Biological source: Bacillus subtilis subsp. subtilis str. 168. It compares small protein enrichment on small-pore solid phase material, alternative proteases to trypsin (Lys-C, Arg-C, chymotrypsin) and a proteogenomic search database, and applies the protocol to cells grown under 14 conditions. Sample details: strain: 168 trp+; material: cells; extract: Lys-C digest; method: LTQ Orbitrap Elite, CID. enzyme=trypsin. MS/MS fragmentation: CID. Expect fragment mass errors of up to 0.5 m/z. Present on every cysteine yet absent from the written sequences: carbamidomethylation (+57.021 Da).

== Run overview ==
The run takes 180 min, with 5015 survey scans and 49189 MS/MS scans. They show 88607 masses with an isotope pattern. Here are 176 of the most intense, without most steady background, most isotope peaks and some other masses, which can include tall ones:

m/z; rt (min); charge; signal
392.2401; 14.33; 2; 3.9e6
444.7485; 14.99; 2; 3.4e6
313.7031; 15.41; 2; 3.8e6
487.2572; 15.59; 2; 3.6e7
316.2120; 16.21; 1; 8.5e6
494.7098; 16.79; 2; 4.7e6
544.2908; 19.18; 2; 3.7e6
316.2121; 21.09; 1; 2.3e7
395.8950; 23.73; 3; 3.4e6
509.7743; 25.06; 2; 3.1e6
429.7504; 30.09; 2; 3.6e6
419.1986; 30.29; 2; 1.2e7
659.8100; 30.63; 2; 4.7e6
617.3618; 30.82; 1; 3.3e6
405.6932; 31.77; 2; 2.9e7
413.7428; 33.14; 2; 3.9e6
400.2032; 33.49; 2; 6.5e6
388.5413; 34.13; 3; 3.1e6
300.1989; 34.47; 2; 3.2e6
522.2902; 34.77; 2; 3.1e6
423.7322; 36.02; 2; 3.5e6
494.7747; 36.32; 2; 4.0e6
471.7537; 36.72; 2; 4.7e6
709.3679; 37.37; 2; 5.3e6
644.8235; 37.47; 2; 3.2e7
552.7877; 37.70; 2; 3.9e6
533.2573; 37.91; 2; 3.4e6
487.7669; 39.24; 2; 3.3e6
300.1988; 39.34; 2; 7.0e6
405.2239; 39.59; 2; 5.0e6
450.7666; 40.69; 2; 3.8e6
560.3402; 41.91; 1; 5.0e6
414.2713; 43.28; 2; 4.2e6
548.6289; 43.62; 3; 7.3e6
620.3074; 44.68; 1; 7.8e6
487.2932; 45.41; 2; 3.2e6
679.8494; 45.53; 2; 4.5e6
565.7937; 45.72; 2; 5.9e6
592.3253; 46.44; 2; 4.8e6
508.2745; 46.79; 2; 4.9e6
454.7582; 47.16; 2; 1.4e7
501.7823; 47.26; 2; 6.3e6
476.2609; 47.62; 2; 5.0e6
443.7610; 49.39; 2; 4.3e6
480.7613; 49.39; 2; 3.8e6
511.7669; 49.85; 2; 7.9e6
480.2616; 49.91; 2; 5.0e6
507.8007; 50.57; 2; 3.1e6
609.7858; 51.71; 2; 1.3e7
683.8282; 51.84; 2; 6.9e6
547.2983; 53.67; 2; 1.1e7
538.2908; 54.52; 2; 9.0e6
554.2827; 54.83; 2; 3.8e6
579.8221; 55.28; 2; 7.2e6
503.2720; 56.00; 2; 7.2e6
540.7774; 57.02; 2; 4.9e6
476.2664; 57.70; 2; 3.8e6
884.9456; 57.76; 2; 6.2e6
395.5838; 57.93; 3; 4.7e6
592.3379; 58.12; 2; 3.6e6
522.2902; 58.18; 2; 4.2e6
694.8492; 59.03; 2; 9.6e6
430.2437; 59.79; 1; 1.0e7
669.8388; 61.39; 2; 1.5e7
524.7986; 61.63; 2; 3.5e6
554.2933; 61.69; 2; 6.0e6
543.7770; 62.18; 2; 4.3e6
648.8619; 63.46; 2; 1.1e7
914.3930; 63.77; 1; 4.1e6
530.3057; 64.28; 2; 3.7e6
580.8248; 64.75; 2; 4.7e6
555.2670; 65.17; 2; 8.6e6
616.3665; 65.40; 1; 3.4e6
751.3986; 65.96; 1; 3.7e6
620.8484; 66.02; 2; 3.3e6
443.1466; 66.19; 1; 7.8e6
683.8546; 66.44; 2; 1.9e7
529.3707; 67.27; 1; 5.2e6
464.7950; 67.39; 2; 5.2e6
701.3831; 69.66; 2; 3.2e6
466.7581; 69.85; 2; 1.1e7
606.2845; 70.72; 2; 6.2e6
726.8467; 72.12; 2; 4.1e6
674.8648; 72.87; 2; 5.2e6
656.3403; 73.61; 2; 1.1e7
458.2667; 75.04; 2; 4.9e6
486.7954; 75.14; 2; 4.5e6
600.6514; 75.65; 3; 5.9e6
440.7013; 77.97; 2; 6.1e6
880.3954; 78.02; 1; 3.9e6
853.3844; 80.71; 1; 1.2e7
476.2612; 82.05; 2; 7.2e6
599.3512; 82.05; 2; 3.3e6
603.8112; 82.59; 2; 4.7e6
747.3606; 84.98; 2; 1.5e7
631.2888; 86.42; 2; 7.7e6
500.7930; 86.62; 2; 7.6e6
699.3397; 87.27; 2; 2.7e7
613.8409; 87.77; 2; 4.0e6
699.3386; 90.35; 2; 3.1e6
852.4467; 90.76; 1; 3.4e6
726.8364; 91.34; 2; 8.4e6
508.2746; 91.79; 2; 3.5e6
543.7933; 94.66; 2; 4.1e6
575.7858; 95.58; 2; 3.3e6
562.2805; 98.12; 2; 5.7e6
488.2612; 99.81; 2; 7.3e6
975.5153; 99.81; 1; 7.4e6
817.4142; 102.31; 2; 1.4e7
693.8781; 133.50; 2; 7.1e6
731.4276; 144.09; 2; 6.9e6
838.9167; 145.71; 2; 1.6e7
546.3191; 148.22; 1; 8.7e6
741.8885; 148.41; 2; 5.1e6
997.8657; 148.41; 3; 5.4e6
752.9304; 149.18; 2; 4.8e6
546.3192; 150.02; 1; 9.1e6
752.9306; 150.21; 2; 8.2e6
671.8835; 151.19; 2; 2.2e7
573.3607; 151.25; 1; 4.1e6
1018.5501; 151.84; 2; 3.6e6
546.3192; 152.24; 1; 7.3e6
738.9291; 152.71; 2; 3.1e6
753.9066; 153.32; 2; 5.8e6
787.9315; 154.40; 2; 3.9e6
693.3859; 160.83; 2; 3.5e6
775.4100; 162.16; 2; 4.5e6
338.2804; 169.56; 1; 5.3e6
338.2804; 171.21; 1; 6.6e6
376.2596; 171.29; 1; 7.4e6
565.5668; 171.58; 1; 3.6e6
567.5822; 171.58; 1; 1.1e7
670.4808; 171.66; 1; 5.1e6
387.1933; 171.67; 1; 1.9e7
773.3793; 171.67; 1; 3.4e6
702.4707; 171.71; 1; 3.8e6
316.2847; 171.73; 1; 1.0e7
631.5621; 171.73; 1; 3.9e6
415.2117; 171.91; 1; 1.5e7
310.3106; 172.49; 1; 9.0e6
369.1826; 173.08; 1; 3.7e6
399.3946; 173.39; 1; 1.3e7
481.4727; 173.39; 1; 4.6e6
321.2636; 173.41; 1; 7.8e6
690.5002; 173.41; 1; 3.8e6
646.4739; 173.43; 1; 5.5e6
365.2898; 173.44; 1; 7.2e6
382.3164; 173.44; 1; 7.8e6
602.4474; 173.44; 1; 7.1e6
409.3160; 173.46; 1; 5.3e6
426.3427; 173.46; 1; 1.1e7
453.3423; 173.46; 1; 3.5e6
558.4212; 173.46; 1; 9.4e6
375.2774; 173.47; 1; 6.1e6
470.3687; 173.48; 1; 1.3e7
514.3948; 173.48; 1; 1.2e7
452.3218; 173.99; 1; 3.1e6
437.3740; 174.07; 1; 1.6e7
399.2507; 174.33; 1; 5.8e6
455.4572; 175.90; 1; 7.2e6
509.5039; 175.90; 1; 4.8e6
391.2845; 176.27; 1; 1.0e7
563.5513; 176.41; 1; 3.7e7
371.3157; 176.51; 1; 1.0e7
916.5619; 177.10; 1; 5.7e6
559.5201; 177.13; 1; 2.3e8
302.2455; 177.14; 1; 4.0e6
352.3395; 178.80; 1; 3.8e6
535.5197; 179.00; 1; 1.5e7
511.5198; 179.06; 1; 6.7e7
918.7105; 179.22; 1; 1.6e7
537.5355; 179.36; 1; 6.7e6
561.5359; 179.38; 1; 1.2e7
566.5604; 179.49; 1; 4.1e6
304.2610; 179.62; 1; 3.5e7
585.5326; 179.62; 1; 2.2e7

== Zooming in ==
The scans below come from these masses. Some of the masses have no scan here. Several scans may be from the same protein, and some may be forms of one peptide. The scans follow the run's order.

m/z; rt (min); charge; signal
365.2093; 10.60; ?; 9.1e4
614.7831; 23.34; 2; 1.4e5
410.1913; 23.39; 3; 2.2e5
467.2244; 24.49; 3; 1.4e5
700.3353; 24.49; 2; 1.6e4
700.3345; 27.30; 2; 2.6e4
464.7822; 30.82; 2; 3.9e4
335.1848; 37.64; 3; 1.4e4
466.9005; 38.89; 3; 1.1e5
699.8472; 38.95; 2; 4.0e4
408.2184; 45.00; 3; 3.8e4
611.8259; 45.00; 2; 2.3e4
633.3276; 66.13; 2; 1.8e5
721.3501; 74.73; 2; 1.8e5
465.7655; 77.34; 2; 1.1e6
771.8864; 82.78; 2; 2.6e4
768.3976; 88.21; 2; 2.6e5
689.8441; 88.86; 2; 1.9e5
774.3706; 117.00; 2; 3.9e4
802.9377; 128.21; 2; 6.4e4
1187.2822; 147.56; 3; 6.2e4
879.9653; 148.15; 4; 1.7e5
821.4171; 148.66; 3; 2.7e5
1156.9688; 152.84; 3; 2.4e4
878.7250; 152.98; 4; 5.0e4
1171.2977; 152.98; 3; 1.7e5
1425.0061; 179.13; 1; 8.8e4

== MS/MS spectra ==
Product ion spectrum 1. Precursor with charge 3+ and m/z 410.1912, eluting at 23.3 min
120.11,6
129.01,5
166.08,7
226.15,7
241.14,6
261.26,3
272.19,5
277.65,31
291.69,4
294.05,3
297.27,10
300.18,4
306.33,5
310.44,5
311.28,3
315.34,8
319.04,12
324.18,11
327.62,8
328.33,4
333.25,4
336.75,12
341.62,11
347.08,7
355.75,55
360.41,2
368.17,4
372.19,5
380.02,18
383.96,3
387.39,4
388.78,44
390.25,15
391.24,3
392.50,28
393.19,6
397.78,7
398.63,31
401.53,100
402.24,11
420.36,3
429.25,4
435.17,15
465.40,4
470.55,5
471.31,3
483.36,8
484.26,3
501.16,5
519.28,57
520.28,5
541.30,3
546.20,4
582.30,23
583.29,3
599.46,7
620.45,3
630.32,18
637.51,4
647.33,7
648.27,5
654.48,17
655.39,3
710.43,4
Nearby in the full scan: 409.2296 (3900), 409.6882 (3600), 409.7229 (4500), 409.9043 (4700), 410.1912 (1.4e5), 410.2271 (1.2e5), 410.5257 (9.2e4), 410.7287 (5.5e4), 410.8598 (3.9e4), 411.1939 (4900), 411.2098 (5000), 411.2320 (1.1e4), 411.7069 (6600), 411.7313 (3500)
Sequences that fit: {"DRYFQEENK": "very strong, 99%"}
Source protein: Inosine-5'-monophosphate dehydrogenase (guaB, P21879)
Ions assigned:
imm(F) 120.11
y2 261.26
b2 272.19
b4²⁺ 291.69
y5-H2O²⁺ 315.34
y5²⁺ 324.18
b5²⁺ 355.75
y6-H2O²⁺ 388.78
y3 390.25
y3 iso1 391.24
y6²⁺ 397.78
b3 435.17
y4 519.28
y4 iso1 520.28
b4 582.30
b4 iso1 583.29
y5-NH3 630.32
y5 647.33
b5 710.43

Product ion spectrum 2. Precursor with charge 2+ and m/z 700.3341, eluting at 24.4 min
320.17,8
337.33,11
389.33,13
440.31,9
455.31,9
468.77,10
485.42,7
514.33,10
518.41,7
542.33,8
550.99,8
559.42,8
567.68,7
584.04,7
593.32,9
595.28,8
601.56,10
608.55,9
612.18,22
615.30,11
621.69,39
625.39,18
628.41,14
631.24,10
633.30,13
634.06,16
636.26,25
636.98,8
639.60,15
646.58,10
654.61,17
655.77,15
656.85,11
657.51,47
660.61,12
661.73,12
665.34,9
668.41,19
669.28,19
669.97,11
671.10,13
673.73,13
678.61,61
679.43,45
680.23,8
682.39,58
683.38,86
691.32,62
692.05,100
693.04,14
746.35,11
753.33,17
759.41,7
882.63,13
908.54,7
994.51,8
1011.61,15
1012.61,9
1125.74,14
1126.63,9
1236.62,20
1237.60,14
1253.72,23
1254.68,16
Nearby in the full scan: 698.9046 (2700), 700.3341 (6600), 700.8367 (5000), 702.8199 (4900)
Sequences that fit: {"[+43.0058]-DRYFQEENKK": "very weak, 35%", "anything else": "moderate, 65%"}
Source protein: Inosine-5'-monophosphate dehydrogenase (guaB, P21879), if the peptide is right
Ions assigned:
y3 389.33
y4 518.41
b4-NH3 608.55
y9²⁺ 621.69
b4 625.39
precursor-H2O²⁺ 691.32
b5 753.33
b6 882.63
b7-NH3 994.51
b7 1011.61
b7 iso1 1012.61
b8 1125.74
b8 iso1 1126.63
b9-NH3 1236.62
b9-NH3 iso1 1237.60
b9 1253.72
b9 iso1 1254.68

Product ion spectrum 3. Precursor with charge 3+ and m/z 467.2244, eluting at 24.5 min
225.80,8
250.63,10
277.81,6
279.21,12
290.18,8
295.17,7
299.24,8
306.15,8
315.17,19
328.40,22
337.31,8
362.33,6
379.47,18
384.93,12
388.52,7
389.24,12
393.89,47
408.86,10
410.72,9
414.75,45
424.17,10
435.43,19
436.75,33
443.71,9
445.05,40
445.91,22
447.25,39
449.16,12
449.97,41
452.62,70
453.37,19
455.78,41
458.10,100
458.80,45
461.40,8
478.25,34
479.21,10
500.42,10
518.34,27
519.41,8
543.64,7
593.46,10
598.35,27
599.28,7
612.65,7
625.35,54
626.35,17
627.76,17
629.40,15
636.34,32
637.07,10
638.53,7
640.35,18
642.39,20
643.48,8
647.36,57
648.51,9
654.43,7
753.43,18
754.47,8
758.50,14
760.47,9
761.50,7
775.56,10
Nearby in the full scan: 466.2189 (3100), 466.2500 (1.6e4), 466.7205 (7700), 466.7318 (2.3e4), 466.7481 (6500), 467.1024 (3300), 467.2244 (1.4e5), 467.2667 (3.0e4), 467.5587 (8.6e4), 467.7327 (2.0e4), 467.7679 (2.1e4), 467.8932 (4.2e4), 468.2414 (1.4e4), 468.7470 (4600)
Sequences that fit: {"[+43.0058]-DRYFQEENKK": "moderate, 70%", "anything else": "very weak, 30%"}
Source protein: Inosine-5'-monophosphate dehydrogenase (guaB, P21879), if the peptide is right
Ions assigned:
b2 315.17
y6²⁺ 388.52
y3 389.24
y9³⁺ 414.75
b3 478.25
b3 iso1 479.21
y4 518.34
y4 iso1 519.41
b4 625.35
b4 iso1 626.35
y5 647.36
y5 iso1 648.51
b5 753.43
b5 iso1 754.47

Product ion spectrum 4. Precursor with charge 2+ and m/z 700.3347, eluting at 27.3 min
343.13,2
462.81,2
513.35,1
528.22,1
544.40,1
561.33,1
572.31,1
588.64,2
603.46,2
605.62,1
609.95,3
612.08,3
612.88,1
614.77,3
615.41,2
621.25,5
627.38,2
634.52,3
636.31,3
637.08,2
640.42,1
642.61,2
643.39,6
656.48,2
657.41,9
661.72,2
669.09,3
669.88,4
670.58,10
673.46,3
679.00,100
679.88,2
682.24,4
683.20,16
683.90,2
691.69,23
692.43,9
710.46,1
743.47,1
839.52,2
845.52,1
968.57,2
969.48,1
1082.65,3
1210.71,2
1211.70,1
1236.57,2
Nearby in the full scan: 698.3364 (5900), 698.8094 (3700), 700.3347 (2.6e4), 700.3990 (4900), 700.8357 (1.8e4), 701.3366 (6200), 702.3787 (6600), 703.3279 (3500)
Sequences that fit: {"DRYFQEENK[+43.0058]K": "moderate, 75%", "DRYFQEENKK[+43.0058]": "very weak, 15%"}
The fragments leave the site open.
Source protein: Inosine-5'-monophosphate dehydrogenase (guaB, P21879)
Ions assigned (first sequence):
y5-NH3 673.46
precursor-H2O²⁺ 691.69
b5-H2O 692.43
b6 839.52
b7 968.57
b7 iso1 969.48
b8 1082.65

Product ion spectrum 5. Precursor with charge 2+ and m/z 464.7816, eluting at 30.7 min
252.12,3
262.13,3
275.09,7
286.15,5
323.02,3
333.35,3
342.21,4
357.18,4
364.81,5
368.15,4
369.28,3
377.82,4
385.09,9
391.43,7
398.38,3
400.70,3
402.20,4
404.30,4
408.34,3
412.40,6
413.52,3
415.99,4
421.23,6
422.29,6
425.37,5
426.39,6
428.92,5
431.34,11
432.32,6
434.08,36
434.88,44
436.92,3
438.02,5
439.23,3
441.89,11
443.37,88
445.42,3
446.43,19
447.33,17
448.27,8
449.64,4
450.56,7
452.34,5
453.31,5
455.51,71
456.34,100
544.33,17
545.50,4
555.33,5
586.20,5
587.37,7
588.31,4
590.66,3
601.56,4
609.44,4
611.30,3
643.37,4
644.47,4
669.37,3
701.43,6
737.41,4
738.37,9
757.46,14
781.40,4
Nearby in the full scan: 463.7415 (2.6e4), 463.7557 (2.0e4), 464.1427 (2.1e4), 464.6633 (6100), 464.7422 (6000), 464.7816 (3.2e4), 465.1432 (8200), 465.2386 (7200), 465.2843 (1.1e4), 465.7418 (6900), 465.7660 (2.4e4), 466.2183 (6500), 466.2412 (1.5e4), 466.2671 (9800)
Sequences that fit: {"[+43.0058]-QNVLGVKK": "strong, 90%"}
Source protein: Putative competence-damage inducible protein (cinA, P46323)
Ions assigned:
y2 275.09
b2 286.15
b3-NH3 368.15
b3 385.09
y4 431.34
precursor-H2O²⁺ 455.51
y5 544.33
y5 iso1 545.50
b5 555.33
y6 643.37
y7 757.46

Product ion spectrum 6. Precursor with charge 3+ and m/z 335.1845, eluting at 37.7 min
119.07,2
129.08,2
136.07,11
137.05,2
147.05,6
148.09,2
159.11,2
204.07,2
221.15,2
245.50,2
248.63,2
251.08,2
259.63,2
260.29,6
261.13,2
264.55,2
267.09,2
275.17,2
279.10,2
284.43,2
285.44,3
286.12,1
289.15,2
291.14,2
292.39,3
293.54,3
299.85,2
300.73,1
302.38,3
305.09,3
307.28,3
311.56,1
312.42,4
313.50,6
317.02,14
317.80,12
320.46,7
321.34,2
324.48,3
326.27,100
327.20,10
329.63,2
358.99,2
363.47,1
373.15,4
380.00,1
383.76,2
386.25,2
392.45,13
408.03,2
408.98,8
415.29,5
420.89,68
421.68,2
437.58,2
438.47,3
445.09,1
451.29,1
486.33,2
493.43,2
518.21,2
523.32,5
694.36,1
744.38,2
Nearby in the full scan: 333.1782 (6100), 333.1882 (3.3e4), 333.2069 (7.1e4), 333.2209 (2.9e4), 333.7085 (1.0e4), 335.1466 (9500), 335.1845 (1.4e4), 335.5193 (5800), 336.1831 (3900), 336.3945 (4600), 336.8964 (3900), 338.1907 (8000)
Sequences that fit: {"YGCHLILK": "very strong, 99%"}
Source protein: Putative competence-damage inducible protein (cinA, P46323)
Ions assigned:
imm(Y) 136.07
y1 147.05
b2 221.15
y2 260.29
y5²⁺ 312.42
y3 373.15
y6²⁺ 392.45
y7²⁺ 420.89
b4 518.21

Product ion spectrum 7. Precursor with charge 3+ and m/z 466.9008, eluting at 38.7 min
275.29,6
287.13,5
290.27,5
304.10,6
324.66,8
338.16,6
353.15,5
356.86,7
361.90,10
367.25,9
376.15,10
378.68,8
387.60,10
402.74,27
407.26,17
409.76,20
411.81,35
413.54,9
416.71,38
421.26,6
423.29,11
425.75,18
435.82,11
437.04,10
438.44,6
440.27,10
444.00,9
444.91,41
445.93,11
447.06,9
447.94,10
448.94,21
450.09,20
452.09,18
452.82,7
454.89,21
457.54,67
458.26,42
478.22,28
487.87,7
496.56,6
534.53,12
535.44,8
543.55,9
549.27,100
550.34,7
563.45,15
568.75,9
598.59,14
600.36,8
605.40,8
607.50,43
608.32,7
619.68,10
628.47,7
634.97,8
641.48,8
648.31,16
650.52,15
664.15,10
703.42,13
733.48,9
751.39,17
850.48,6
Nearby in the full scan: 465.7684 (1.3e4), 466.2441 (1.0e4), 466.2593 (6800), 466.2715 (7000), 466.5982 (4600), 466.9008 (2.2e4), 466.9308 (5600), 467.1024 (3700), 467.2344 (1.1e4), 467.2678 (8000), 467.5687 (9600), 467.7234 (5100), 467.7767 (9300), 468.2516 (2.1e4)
Sequences that fit: {"VYRGMGSVAAMEK": "very strong, 99%"}
Source protein: Inosine-5'-monophosphate dehydrogenase (guaB, P21879)
Ions assigned:
y5²⁺ 275.29
b5²⁺ 304.10
y6²⁺ 324.66
b7²⁺ 376.15
y3 407.26
b8-H2O²⁺ 416.71
b8²⁺ 425.75
b4-H2O 458.26
y4 478.22
b10-H2O²⁺ 487.87
y5 549.27
y5 iso1 550.34
y11²⁺ 568.75
b5 607.50
b5 iso1 608.32
y6 648.31
y12²⁺ 650.52
b7 751.39
b8 850.48

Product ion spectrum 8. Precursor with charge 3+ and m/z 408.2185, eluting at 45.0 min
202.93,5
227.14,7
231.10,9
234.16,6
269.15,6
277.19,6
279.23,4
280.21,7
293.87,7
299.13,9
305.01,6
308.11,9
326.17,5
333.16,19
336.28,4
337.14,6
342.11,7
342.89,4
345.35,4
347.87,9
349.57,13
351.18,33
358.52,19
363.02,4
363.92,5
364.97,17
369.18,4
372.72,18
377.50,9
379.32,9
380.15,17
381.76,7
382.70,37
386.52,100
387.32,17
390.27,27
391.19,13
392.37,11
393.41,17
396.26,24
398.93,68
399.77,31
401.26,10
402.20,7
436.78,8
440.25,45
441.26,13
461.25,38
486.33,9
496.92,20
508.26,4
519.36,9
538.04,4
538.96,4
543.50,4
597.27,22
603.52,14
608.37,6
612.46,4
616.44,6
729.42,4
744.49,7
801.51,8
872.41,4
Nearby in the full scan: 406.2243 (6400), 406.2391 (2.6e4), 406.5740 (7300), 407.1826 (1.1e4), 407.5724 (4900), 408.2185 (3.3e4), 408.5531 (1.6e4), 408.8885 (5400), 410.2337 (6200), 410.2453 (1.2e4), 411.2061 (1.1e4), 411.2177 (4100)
Sequences that fit: {"ETLDRFGAVSK": "very strong, 99%"}
Source protein: Putative competence-damage inducible protein (cinA, P46323)
Ions assigned:
b2 or y5²⁺ 231.10
y2 234.16
b5-H2O²⁺ 299.13
b5²⁺ 308.11
y3 333.16
b6-H2O²⁺ 372.72
b6²⁺ 381.76
y7²⁺ 382.70
b7-H2O²⁺ 401.26
b8-H2O²⁺ 436.78
y8²⁺ 440.25
y5 461.25
b9-H2O²⁺ 486.33
y9²⁺ 496.92
b5-H2O 597.27
y6 608.37
b8-H2O 872.41

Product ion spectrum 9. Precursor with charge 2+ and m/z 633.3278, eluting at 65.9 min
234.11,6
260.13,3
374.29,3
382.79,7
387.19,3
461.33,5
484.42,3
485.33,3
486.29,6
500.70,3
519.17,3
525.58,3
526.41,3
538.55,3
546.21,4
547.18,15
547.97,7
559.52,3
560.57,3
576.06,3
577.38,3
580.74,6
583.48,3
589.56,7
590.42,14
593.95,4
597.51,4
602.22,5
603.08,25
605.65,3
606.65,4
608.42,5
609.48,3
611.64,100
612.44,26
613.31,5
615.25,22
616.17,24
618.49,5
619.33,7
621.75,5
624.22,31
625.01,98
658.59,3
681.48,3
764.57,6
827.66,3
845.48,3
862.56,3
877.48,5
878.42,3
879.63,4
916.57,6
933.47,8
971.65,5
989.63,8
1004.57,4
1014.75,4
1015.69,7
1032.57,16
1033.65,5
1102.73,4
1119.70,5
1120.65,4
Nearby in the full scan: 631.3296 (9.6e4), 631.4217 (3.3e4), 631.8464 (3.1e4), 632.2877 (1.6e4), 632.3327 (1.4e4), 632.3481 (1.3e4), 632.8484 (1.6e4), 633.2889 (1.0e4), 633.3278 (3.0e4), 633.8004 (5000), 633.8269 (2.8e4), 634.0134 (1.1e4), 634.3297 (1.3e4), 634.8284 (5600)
Compared with scan 8, this peptide measures about 43.01 Da heavier. The peaks in common include that scan's y2, y5, y6 and y7²⁺.
Sequences that fit: {"[+43.0058]-ETLDRFGAVSK": "strong, 85%", "anything else": "very weak, 15%"}
Source protein: Putative competence-damage inducible protein (cinA, P46323)
Ions assigned:
y2 234.11
y7²⁺ 382.79
b3 387.19
y5 461.33
y10²⁺ 547.18
y6-H2O 590.42
y6 608.42
y6 iso1 609.48
precursor-H2O²⁺ 624.22
y7 764.57
b7-NH3 845.48
b8 933.47
a9 1004.57
b9 1032.57
b9 iso1 1033.65
b10 1119.70
b10 iso1 1120.65

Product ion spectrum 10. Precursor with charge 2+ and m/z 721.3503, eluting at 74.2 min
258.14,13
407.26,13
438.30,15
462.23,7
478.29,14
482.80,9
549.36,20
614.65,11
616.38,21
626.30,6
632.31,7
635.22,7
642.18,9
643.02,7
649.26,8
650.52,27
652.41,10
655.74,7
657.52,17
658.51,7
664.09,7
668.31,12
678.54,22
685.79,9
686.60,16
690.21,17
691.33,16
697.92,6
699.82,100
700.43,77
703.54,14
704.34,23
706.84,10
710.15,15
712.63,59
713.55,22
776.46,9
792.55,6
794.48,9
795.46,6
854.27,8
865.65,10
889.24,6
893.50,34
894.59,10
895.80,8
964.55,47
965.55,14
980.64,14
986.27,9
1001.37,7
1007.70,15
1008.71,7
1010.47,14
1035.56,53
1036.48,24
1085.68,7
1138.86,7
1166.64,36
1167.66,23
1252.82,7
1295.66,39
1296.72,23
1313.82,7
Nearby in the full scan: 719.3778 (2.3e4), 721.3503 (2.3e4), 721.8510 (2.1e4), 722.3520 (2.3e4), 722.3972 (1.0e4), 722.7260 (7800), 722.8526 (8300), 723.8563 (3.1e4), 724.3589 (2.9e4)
Compared with scan 7, the neutral mass is about 43.01 Da heavier. Recurring here: scan 7's y3, y4 and y5. Shifted by that mass: that scan's b7 to 794.48, b8 to 893.50.
Sequences that fit: {"[+43.0058]-VYRGMGSVAAMEK": "moderate, 80%", "anything else": "very weak, 20%"}
Source protein: Inosine-5'-monophosphate dehydrogenase (guaB, P21879), if the peptide is right
Ions assigned:
y2-H2O 258.14
y3 407.26
y4 478.29
y5 549.36
b5-H2O 632.31
b5 or y12²⁺ 650.52
precursor-H2O²⁺ 712.63
b7-H2O 776.46
y8 792.55
b7 794.48
b8 893.50
b8 iso1 894.59
b9 964.55
b9 iso1 965.55
y10 980.64
b10 1035.56
b10 iso1 1036.48
b11 1166.64
b11 iso1 1167.66
b12 1295.66
b12 iso1 1296.72

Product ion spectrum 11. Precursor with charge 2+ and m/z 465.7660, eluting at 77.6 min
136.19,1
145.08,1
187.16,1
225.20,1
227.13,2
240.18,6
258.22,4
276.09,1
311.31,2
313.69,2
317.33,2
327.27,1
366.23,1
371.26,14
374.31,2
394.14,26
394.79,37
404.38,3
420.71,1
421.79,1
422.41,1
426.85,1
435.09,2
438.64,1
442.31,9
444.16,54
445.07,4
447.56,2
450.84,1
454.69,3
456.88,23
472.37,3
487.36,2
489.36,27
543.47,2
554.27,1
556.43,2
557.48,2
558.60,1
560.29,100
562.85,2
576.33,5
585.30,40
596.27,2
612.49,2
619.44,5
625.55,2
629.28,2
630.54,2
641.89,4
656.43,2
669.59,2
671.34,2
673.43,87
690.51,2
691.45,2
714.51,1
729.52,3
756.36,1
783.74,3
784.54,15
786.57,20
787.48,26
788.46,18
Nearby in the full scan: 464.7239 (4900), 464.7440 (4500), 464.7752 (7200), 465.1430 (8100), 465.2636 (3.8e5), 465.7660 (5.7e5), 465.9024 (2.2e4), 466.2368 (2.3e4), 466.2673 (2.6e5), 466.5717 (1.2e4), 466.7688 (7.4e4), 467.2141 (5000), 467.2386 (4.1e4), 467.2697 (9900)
Sequences that fit: {"[+43.0058]-TIIADGGIK": "strong, 90%"}
Source protein: Inosine-5'-monophosphate dehydrogenase (guaB, P21879)
Ions assigned:
b2-H2O 240.18
b2 258.22
y3 317.33
b3 371.26
y8²⁺ 394.14
b4 442.31
precursor-H2O²⁺ 456.88
y5-NH3 472.37
y5 489.36
b5 557.48
y6 560.29
b6-H2O 596.27
y7-NH3 656.43
b7 671.34
y7 673.43
b8 784.54
y8 786.57

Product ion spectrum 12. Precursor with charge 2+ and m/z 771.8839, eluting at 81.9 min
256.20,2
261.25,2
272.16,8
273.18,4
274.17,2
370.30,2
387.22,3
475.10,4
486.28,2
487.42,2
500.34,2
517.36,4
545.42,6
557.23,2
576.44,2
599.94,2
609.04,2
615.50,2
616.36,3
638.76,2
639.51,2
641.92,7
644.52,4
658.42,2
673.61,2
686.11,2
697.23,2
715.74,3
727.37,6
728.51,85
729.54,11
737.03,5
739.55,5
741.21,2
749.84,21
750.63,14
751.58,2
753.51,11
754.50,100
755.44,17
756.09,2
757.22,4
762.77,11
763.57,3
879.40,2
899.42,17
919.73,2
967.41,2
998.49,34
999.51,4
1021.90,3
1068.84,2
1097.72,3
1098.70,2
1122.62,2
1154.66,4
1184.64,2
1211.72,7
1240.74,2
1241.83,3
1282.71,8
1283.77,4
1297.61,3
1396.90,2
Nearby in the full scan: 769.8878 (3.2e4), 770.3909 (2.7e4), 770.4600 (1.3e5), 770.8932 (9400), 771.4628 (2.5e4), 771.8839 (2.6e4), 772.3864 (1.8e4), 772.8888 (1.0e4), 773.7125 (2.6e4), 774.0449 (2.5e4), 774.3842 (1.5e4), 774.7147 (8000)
Sequences that fit: {"LFAGGVVCYTNDVK": "very strong, 99%"}
Source protein: Putative competence-damage inducible protein (cinA, P46323)
Ions assigned:
b2 261.25
a6 517.36
b6 545.42
y5 576.44
y12²⁺ 641.92
b7 644.52
y6 739.55
precursor-H2O²⁺ 762.77
y7 899.42
y8 998.49
y8 iso1 999.51
y9 1097.72
y9 iso1 1098.70
y11 1211.72
y12 1282.71
y12 iso1 1283.77
b12 1297.61
b13 1396.90

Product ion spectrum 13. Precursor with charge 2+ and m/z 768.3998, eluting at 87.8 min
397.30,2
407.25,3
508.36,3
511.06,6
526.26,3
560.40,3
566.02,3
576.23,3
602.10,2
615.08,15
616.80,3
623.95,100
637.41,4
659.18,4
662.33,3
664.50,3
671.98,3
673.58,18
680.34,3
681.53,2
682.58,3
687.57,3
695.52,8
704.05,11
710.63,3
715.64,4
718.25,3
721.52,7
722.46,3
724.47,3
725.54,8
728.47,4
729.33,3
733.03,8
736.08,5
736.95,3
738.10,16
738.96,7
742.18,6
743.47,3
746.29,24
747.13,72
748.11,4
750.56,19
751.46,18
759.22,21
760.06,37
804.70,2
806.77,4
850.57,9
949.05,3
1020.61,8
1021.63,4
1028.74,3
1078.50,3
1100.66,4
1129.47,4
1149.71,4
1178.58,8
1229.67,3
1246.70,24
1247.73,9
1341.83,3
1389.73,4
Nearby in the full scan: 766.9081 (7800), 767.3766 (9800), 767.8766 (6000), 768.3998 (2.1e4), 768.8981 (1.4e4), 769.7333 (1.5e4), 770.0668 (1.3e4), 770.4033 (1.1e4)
Sequences that fit: {"[+43.0058]-FVPEGIEGRTPYK": "strong, 85%", "anything else": "very weak, 15%"}
Source protein: Inosine-5'-monophosphate dehydrogenase (guaB, P21879)
Ions assigned:
y3 407.25
y4 508.36
y11-H2O²⁺ 615.08
y11²⁺ 623.95
y5 664.50
y12²⁺ 673.58
y6 721.52
y6 iso1 722.46
precursor-H2O²⁺ 759.22
y7 850.57
y9 1020.61
y9 iso1 1021.63
b10 1129.47
y10 1149.71
y11-NH3 1229.67
y11 1246.70
y11 iso1 1247.73
b12 1389.73

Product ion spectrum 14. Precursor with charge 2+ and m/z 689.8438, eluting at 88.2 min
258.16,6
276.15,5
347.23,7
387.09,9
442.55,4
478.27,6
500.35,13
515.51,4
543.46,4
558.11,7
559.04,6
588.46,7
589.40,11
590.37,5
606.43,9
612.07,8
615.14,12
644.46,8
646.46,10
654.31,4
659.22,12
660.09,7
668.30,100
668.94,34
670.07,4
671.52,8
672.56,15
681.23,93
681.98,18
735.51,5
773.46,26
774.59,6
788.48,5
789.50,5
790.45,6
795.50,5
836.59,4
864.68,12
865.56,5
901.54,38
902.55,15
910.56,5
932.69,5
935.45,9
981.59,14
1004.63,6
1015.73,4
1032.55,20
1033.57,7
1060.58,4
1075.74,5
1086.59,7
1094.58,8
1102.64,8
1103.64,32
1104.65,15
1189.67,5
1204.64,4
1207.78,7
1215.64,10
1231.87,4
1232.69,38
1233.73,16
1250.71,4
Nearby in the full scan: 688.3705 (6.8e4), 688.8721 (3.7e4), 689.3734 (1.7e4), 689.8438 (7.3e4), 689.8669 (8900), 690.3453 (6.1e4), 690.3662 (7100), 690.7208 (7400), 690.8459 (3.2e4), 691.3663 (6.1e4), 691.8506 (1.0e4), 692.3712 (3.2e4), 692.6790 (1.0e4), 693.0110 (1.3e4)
Sequences that fit: {"[+43.0058]-LMRVTEQMAEK": "strong, 85%", "anything else": "very weak, 15%"}
Source protein: Nucleoside diphosphate kinase (ndk, P31103)
Ions assigned:
y2-H2O 258.16
y2 276.15
y3 347.23
y4 478.27
a4 515.51
b4 543.46
y5-H2O 588.46
y5-NH3 589.40
y5-NH3 iso1 590.37
y5 606.43
y10²⁺ 612.07
b5 644.46
precursor-H2O²⁺ 681.23
y6 735.51
b6 773.46
b6 iso1 774.59
y7 836.59
b7 901.54
b7 iso1 902.55
y8 935.45
a8 1004.63
b8 1032.55
b8 iso1 1033.57
b9-NH3 1086.59
b9 1103.64
b9 iso1 1104.65
b10-NH3 1215.64
b10 1232.69
b10 iso1 1233.73

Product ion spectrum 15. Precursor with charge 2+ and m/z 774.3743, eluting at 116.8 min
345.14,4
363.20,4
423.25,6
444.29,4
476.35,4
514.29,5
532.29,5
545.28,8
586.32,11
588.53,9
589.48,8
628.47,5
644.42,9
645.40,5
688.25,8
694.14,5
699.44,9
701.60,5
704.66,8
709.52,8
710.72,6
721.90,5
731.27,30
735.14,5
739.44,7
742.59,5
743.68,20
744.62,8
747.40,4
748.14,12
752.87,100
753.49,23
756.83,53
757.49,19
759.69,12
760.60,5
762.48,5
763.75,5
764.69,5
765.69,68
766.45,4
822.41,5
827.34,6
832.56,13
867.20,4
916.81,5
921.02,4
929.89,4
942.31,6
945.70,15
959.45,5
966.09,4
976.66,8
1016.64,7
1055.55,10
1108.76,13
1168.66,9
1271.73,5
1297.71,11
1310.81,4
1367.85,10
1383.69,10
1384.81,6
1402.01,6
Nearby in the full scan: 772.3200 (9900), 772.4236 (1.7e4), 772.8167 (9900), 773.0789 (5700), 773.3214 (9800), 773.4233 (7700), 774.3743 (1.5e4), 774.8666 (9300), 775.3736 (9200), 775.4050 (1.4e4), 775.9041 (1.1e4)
Sequences that fit: {"[+43.0058]-HGSDYLQDLLESK": "strong, 90%"}
Source protein: Immunity protein YqcF (yqcF, P45941)
Ions assigned:
y3 363.20
y4 476.35
b5-NH3 586.32
y5 589.48
b6-NH3 699.44
y6 704.66
precursor-H2O²⁺ 765.69
y7 832.56
y8 945.70
b8 959.45
b9-NH3 1055.55
y9 1108.76
b10-NH3 1168.66
b11-NH3 1297.71
y11 1310.81
y12 1367.85
b12-H2O 1383.69

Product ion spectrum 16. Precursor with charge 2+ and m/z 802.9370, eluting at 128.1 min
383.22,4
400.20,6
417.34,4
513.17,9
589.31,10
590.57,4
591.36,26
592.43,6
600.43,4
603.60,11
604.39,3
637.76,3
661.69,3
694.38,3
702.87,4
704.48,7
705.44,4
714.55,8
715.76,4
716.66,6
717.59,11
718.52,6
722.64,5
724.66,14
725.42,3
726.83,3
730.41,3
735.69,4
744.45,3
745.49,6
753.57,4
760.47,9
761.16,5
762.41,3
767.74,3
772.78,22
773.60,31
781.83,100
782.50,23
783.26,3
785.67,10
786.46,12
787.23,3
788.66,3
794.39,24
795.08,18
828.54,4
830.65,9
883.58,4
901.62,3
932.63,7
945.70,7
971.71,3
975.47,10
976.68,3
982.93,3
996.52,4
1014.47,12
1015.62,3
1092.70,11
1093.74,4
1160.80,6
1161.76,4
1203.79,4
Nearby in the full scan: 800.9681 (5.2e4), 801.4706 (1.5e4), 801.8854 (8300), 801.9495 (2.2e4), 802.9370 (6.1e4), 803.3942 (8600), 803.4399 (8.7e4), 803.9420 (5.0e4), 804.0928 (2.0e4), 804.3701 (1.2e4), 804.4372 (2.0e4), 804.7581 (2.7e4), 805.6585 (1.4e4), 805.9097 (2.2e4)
Sequences that fit: {"[+43.0058]-QIDIFDIKRESVV": "strong, 85%", "anything else": "very weak, 15%"}
Source protein: Immunity protein YqcF (yqcF, P45941)
Ions assigned:
b3-NH3 383.22
b3 400.20
b4 513.17
y5 589.31
y10²⁺ 603.60
y6 717.59
y6 iso1 718.52
y7 830.65
y8 945.70
y9 1092.70
y9 iso1 1093.74

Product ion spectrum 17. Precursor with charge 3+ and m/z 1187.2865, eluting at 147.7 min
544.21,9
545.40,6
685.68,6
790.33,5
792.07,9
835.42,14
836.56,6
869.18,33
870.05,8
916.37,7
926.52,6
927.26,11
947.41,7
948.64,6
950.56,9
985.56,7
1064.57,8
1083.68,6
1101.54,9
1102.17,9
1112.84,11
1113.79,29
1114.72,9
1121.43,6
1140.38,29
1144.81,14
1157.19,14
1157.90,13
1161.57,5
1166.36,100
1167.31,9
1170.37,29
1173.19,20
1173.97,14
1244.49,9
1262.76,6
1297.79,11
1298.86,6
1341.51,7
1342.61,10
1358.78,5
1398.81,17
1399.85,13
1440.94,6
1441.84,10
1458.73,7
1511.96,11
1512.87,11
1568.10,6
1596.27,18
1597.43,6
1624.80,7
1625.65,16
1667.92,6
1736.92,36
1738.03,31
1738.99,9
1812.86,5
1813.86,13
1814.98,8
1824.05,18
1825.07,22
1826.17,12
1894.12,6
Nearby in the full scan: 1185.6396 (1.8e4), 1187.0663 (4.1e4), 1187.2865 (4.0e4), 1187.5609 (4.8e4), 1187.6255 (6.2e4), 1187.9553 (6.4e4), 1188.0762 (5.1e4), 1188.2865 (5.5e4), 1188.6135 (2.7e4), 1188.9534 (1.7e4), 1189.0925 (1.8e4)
Sequences that fit: {"[+43.0058]-VGIGPGSICTTRVVAGVGVPQITAIYDCATEARK": "very weak, 30%", "anything else": "moderate, 70%"}
Source protein: Inosine-5'-monophosphate dehydrogenase (guaB, P21879), if the peptide is right
Ions assigned:
y7 835.42
y7 iso1 836.56
y15²⁺ 869.18
y17²⁺ 947.41
y8 950.56
b10 985.56
y30³⁺ 1064.57
y9 1113.79
y9 iso1 1114.72
y33³⁺ 1140.38
y11 1297.79
y11 iso1 1298.86
y12 1398.81
y12 iso1 1399.85
b14 1440.94
b15 or y13 1511.96
y30²⁺ 1596.27
y31²⁺ 1624.80
b17 1667.92
y15 1736.92
y15 iso1 1738.03
b19 1824.05
b19 iso1 1825.07

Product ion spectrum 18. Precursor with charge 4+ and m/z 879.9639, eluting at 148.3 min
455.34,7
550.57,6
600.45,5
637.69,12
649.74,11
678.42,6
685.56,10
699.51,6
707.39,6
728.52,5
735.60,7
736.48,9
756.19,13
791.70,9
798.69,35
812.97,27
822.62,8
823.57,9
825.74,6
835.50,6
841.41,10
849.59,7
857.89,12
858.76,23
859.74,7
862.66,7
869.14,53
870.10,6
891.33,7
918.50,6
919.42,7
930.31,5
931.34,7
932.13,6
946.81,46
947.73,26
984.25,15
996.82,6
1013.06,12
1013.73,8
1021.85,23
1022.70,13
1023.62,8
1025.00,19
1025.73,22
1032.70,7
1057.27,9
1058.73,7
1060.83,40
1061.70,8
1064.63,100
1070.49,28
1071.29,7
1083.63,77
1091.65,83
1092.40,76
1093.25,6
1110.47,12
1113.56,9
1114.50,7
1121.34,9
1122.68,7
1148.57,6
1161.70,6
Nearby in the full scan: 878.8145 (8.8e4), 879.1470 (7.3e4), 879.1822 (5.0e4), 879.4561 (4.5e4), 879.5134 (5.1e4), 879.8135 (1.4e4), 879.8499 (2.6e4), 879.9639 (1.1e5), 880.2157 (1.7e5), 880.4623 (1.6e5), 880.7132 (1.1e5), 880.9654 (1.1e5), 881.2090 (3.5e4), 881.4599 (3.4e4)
Sequences that fit: {"VGIGPGSICTTRVVAGVGVPQITAIYDCATEARK": "very strong, 99%"}
Source protein: Inosine-5'-monophosphate dehydrogenase (guaB, P21879)
Ions assigned:
b12²⁺ 600.45
b13²⁺ or y11²⁺ 649.74
b17²⁺ 812.97
y7 835.50
b9 or b18²⁺ 841.41
y15²⁺ 869.14
y16²⁺ 918.50
y17²⁺ 946.81
y28³⁺ 1013.06
y19²⁺ 1025.00
y20²⁺ 1060.83
y30³⁺ 1064.63
y31³⁺ 1083.63
y21²⁺ or b23²⁺ 1110.47
y9 1113.56
y9 iso1 1114.50

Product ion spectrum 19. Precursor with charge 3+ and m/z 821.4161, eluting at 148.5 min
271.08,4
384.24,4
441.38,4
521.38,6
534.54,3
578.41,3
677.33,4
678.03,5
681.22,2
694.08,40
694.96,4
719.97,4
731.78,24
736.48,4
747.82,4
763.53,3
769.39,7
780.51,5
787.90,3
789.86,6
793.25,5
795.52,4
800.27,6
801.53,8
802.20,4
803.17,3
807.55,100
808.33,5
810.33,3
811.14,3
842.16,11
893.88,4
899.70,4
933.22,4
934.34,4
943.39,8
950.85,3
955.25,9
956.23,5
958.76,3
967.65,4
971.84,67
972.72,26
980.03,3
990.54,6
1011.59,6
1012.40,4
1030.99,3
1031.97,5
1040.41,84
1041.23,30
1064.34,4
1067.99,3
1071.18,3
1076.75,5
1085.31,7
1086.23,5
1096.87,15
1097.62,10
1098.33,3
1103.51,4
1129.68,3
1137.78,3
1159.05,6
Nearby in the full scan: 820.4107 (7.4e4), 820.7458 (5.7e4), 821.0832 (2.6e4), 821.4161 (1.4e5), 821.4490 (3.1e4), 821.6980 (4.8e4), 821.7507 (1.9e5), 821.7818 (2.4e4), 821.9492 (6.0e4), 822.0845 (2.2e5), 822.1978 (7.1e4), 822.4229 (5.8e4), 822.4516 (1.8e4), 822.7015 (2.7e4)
Sequences that fit: {"[+43.0058]-NIIHGSDSLESAEREINIFFK": "strong, 85%", "anything else": "very weak, 15%"}
Source protein: Nucleoside diphosphate kinase (ndk, P31103)
Ions assigned:
b2 271.08
b3 384.24
y3 441.38
b4 521.38
b5 578.41
y11²⁺ 677.33
y18³⁺ 694.08
y19³⁺ 731.78
b7 780.51
y14²⁺ 842.16
y15²⁺ 899.70
b17²⁺ 955.25
y17²⁺ 971.84
b18²⁺ 1011.59
y18²⁺ 1040.41
y19²⁺ 1096.87

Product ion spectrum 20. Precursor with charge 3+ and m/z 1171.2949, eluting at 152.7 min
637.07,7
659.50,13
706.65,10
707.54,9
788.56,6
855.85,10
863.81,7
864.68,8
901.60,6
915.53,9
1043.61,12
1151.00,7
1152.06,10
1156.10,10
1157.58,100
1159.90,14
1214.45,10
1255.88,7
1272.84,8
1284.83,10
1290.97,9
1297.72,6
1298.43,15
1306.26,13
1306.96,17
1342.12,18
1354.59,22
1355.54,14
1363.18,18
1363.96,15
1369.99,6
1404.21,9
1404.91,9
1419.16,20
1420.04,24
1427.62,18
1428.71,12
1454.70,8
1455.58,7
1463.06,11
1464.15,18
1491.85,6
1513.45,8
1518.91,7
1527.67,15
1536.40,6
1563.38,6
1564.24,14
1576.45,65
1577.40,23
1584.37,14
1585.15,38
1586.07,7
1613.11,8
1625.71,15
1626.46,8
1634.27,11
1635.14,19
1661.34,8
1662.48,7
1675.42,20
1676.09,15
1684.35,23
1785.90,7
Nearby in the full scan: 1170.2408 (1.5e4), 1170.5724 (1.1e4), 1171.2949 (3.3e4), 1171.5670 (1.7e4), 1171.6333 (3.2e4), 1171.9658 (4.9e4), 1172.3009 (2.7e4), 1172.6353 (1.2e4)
Sequences that fit: {"[+43.0058]-IRETYPELNIIAGNVATAEATRALIEAGADVVK": "very weak, 25%", "anything else": "moderate, 75%"}
Source protein: Inosine-5'-monophosphate dehydrogenase (guaB, P21879), if the peptide is right
Ions assigned:
b10²⁺ 637.07
y7 659.50
y8 788.56
b15²⁺ 863.81
y9 901.60
b22²⁺ 1214.45
b10 1272.84
y26²⁺ 1290.97
b24²⁺ 1306.26
b25²⁺ 1363.18
y28²⁺ 1404.21
b26²⁺ 1427.62
b27²⁺ 1463.06
b30²⁺ 1584.37
b31²⁺ 1634.27
y18 1785.90

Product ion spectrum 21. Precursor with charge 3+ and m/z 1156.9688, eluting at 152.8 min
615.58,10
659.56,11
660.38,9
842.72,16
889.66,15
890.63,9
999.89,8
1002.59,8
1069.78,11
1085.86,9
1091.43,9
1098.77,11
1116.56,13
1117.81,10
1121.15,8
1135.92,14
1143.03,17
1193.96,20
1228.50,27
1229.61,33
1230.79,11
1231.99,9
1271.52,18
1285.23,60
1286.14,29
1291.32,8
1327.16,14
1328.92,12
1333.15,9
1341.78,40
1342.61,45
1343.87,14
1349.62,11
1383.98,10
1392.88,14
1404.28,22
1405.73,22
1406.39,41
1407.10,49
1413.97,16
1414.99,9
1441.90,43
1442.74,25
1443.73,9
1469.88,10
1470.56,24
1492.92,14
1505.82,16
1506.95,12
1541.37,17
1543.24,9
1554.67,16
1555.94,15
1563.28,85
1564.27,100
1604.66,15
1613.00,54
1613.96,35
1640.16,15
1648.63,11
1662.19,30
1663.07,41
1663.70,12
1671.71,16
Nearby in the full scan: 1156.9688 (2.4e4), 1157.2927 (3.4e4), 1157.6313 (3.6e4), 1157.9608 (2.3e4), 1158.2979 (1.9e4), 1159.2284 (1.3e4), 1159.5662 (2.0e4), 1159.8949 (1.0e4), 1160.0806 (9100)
Sequences that fit: {"IRETYPELNIIAGNVATAEATRALIEAGADVVK": "strong, 90%"}
Source protein: Inosine-5'-monophosphate dehydrogenase (guaB, P21879)
Ions assigned:
b10²⁺ 615.58
y7 659.56
b15²⁺ 842.72
y20²⁺ 999.89
b8 1002.59
b9 1116.56
b23²⁺ 1228.50
b10 1229.61
b10 iso1 1230.79
y13 or b11 1342.61
b26²⁺ 1405.73
y14 or b12 1413.97
b28²⁺ 1469.88
b13 1470.56
b30²⁺ 1563.28
b32²⁺ 1662.19

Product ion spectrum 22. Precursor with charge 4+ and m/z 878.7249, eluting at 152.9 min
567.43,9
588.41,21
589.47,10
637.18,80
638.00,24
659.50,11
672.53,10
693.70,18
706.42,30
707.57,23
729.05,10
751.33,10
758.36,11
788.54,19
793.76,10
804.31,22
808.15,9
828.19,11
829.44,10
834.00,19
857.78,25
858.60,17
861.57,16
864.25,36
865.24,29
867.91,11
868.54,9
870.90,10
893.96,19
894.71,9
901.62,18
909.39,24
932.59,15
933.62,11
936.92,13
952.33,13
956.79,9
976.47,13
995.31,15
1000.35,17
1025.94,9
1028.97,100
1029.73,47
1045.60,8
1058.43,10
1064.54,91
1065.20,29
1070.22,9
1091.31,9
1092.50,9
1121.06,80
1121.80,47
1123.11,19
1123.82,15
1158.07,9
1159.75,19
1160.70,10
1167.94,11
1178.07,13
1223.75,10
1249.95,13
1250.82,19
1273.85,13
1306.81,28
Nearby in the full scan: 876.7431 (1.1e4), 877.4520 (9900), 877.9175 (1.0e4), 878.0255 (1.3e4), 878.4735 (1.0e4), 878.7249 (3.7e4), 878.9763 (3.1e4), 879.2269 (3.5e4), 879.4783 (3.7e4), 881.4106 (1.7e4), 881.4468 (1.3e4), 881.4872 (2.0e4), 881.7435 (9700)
Compared with scan 21, this peptide measures about 42.99 Da heavier. The peaks in common include scan 21's y7 and y20²⁺. Shifted by that mass, divided by the ion's charge: scan 21's b8 to 1045.60, b9 to 1159.75, b10²⁺ to 637.18, b15²⁺ to 864.25, b23²⁺ to 1249.95.
Sequences that fit: {"[+43.0058]-IRETYPELNIIAGNVATAEATRALIEAGADVVK": "moderate, 70%", "anything else": "very weak, 30%"}
Source protein: Inosine-5'-monophosphate dehydrogenase (guaB, P21879), if the peptide is right
Ions assigned:
y6 588.41
y6 iso1 589.47
b10²⁺ 637.18
y7 659.50
b11²⁺ 693.70
b5 706.42
b12²⁺ 729.05
y8 788.54
b15²⁺ 864.25
y9 901.62
b7 932.59
b7 iso1 933.62
y20²⁺ 1000.35
y21²⁺ 1028.97
b8 1045.60
y22²⁺ 1064.54
y23²⁺ 1121.06
b9 1159.75
b9 iso1 1160.70
b23²⁺ 1249.95

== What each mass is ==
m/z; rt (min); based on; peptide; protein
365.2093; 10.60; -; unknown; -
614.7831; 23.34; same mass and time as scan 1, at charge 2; DRYFQEENK; guaB
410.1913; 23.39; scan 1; DRYFQEENK; guaB
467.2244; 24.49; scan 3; [+43.0058]-DRYFQEENKK (uncertain); guaB, if the peptide is right
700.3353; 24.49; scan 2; [+43.0058]-DRYFQEENKK (only a guess); guaB, if the peptide is right
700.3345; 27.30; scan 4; DRYFQEENK[+43.0058]K (site uncertain); guaB
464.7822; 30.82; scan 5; [+43.0058]-QNVLGVKK; cinA
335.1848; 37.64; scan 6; YGCHLILK; cinA
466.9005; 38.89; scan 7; VYRGMGSVAAMEK; guaB
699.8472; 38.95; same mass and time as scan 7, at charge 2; VYRGMGSVAAMEK; guaB
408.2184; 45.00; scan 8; ETLDRFGAVSK; cinA
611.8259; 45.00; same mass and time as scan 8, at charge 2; ETLDRFGAVSK; cinA
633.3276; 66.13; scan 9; [+43.0058]-ETLDRFGAVSK; cinA
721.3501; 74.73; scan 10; [+43.0058]-VYRGMGSVAAMEK (uncertain); guaB, if the peptide is right
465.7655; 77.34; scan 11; [+43.0058]-TIIADGGIK; guaB
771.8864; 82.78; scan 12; LFAGGVVCYTNDVK; cinA
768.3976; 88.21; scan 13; [+43.0058]-FVPEGIEGRTPYK; guaB
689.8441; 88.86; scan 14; [+43.0058]-LMRVTEQMAEK; ndk
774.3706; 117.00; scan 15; [+43.0058]-HGSDYLQDLLESK; yqcF
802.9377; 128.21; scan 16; [+43.0058]-QIDIFDIKRESVV; yqcF
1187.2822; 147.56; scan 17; [+43.0058]-VGIGPGSICTTRVVAGVGVPQITAIYDCATEARK (only a guess); guaB, if the peptide is right
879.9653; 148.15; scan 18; VGIGPGSICTTRVVAGVGVPQITAIYDCATEARK; guaB
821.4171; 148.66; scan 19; [+43.0058]-NIIHGSDSLESAEREINIFFK; ndk
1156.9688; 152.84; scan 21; IRETYPELNIIAGNVATAEATRALIEAGADVVK; guaB
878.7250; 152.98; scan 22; [+43.0058]-IRETYPELNIIAGNVATAEATRALIEAGADVVK (uncertain); guaB, if the peptide is right
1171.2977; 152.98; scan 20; [+43.0058]-IRETYPELNIIAGNVATAEATRALIEAGADVVK (only a guess); guaB, if the peptide is right
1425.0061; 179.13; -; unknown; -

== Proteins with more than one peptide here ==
- Scans 1, 4, 7, 11, 13, 18 and 21: 7 peptides of Inosine-5'-monophosphate dehydrogenase (guaB, P21879). These scans cover residues 267-333, 337-345, 387-399 and 403-425 of its 488 residues. Scans 2, 3, 10, 17, 20 and 22 may belong here too.
- Scans 5, 6, 8, 9 and 12: 4 peptides of Putative competence-damage inducible protein (cinA, P46323). These scans cover residues 302-334 and 404-411 of its 416 residues.
- Scans 14 and 19: 2 peptides of Nucleoside diphosphate kinase (ndk, P31103). These scans cover residues 38-48 and 113-133 of its 149 residues.
- Scans 15 and 16: 2 peptides of Immunity protein YqcF (yqcF, P45941). These scans cover residues 167-192 of its 192 residues.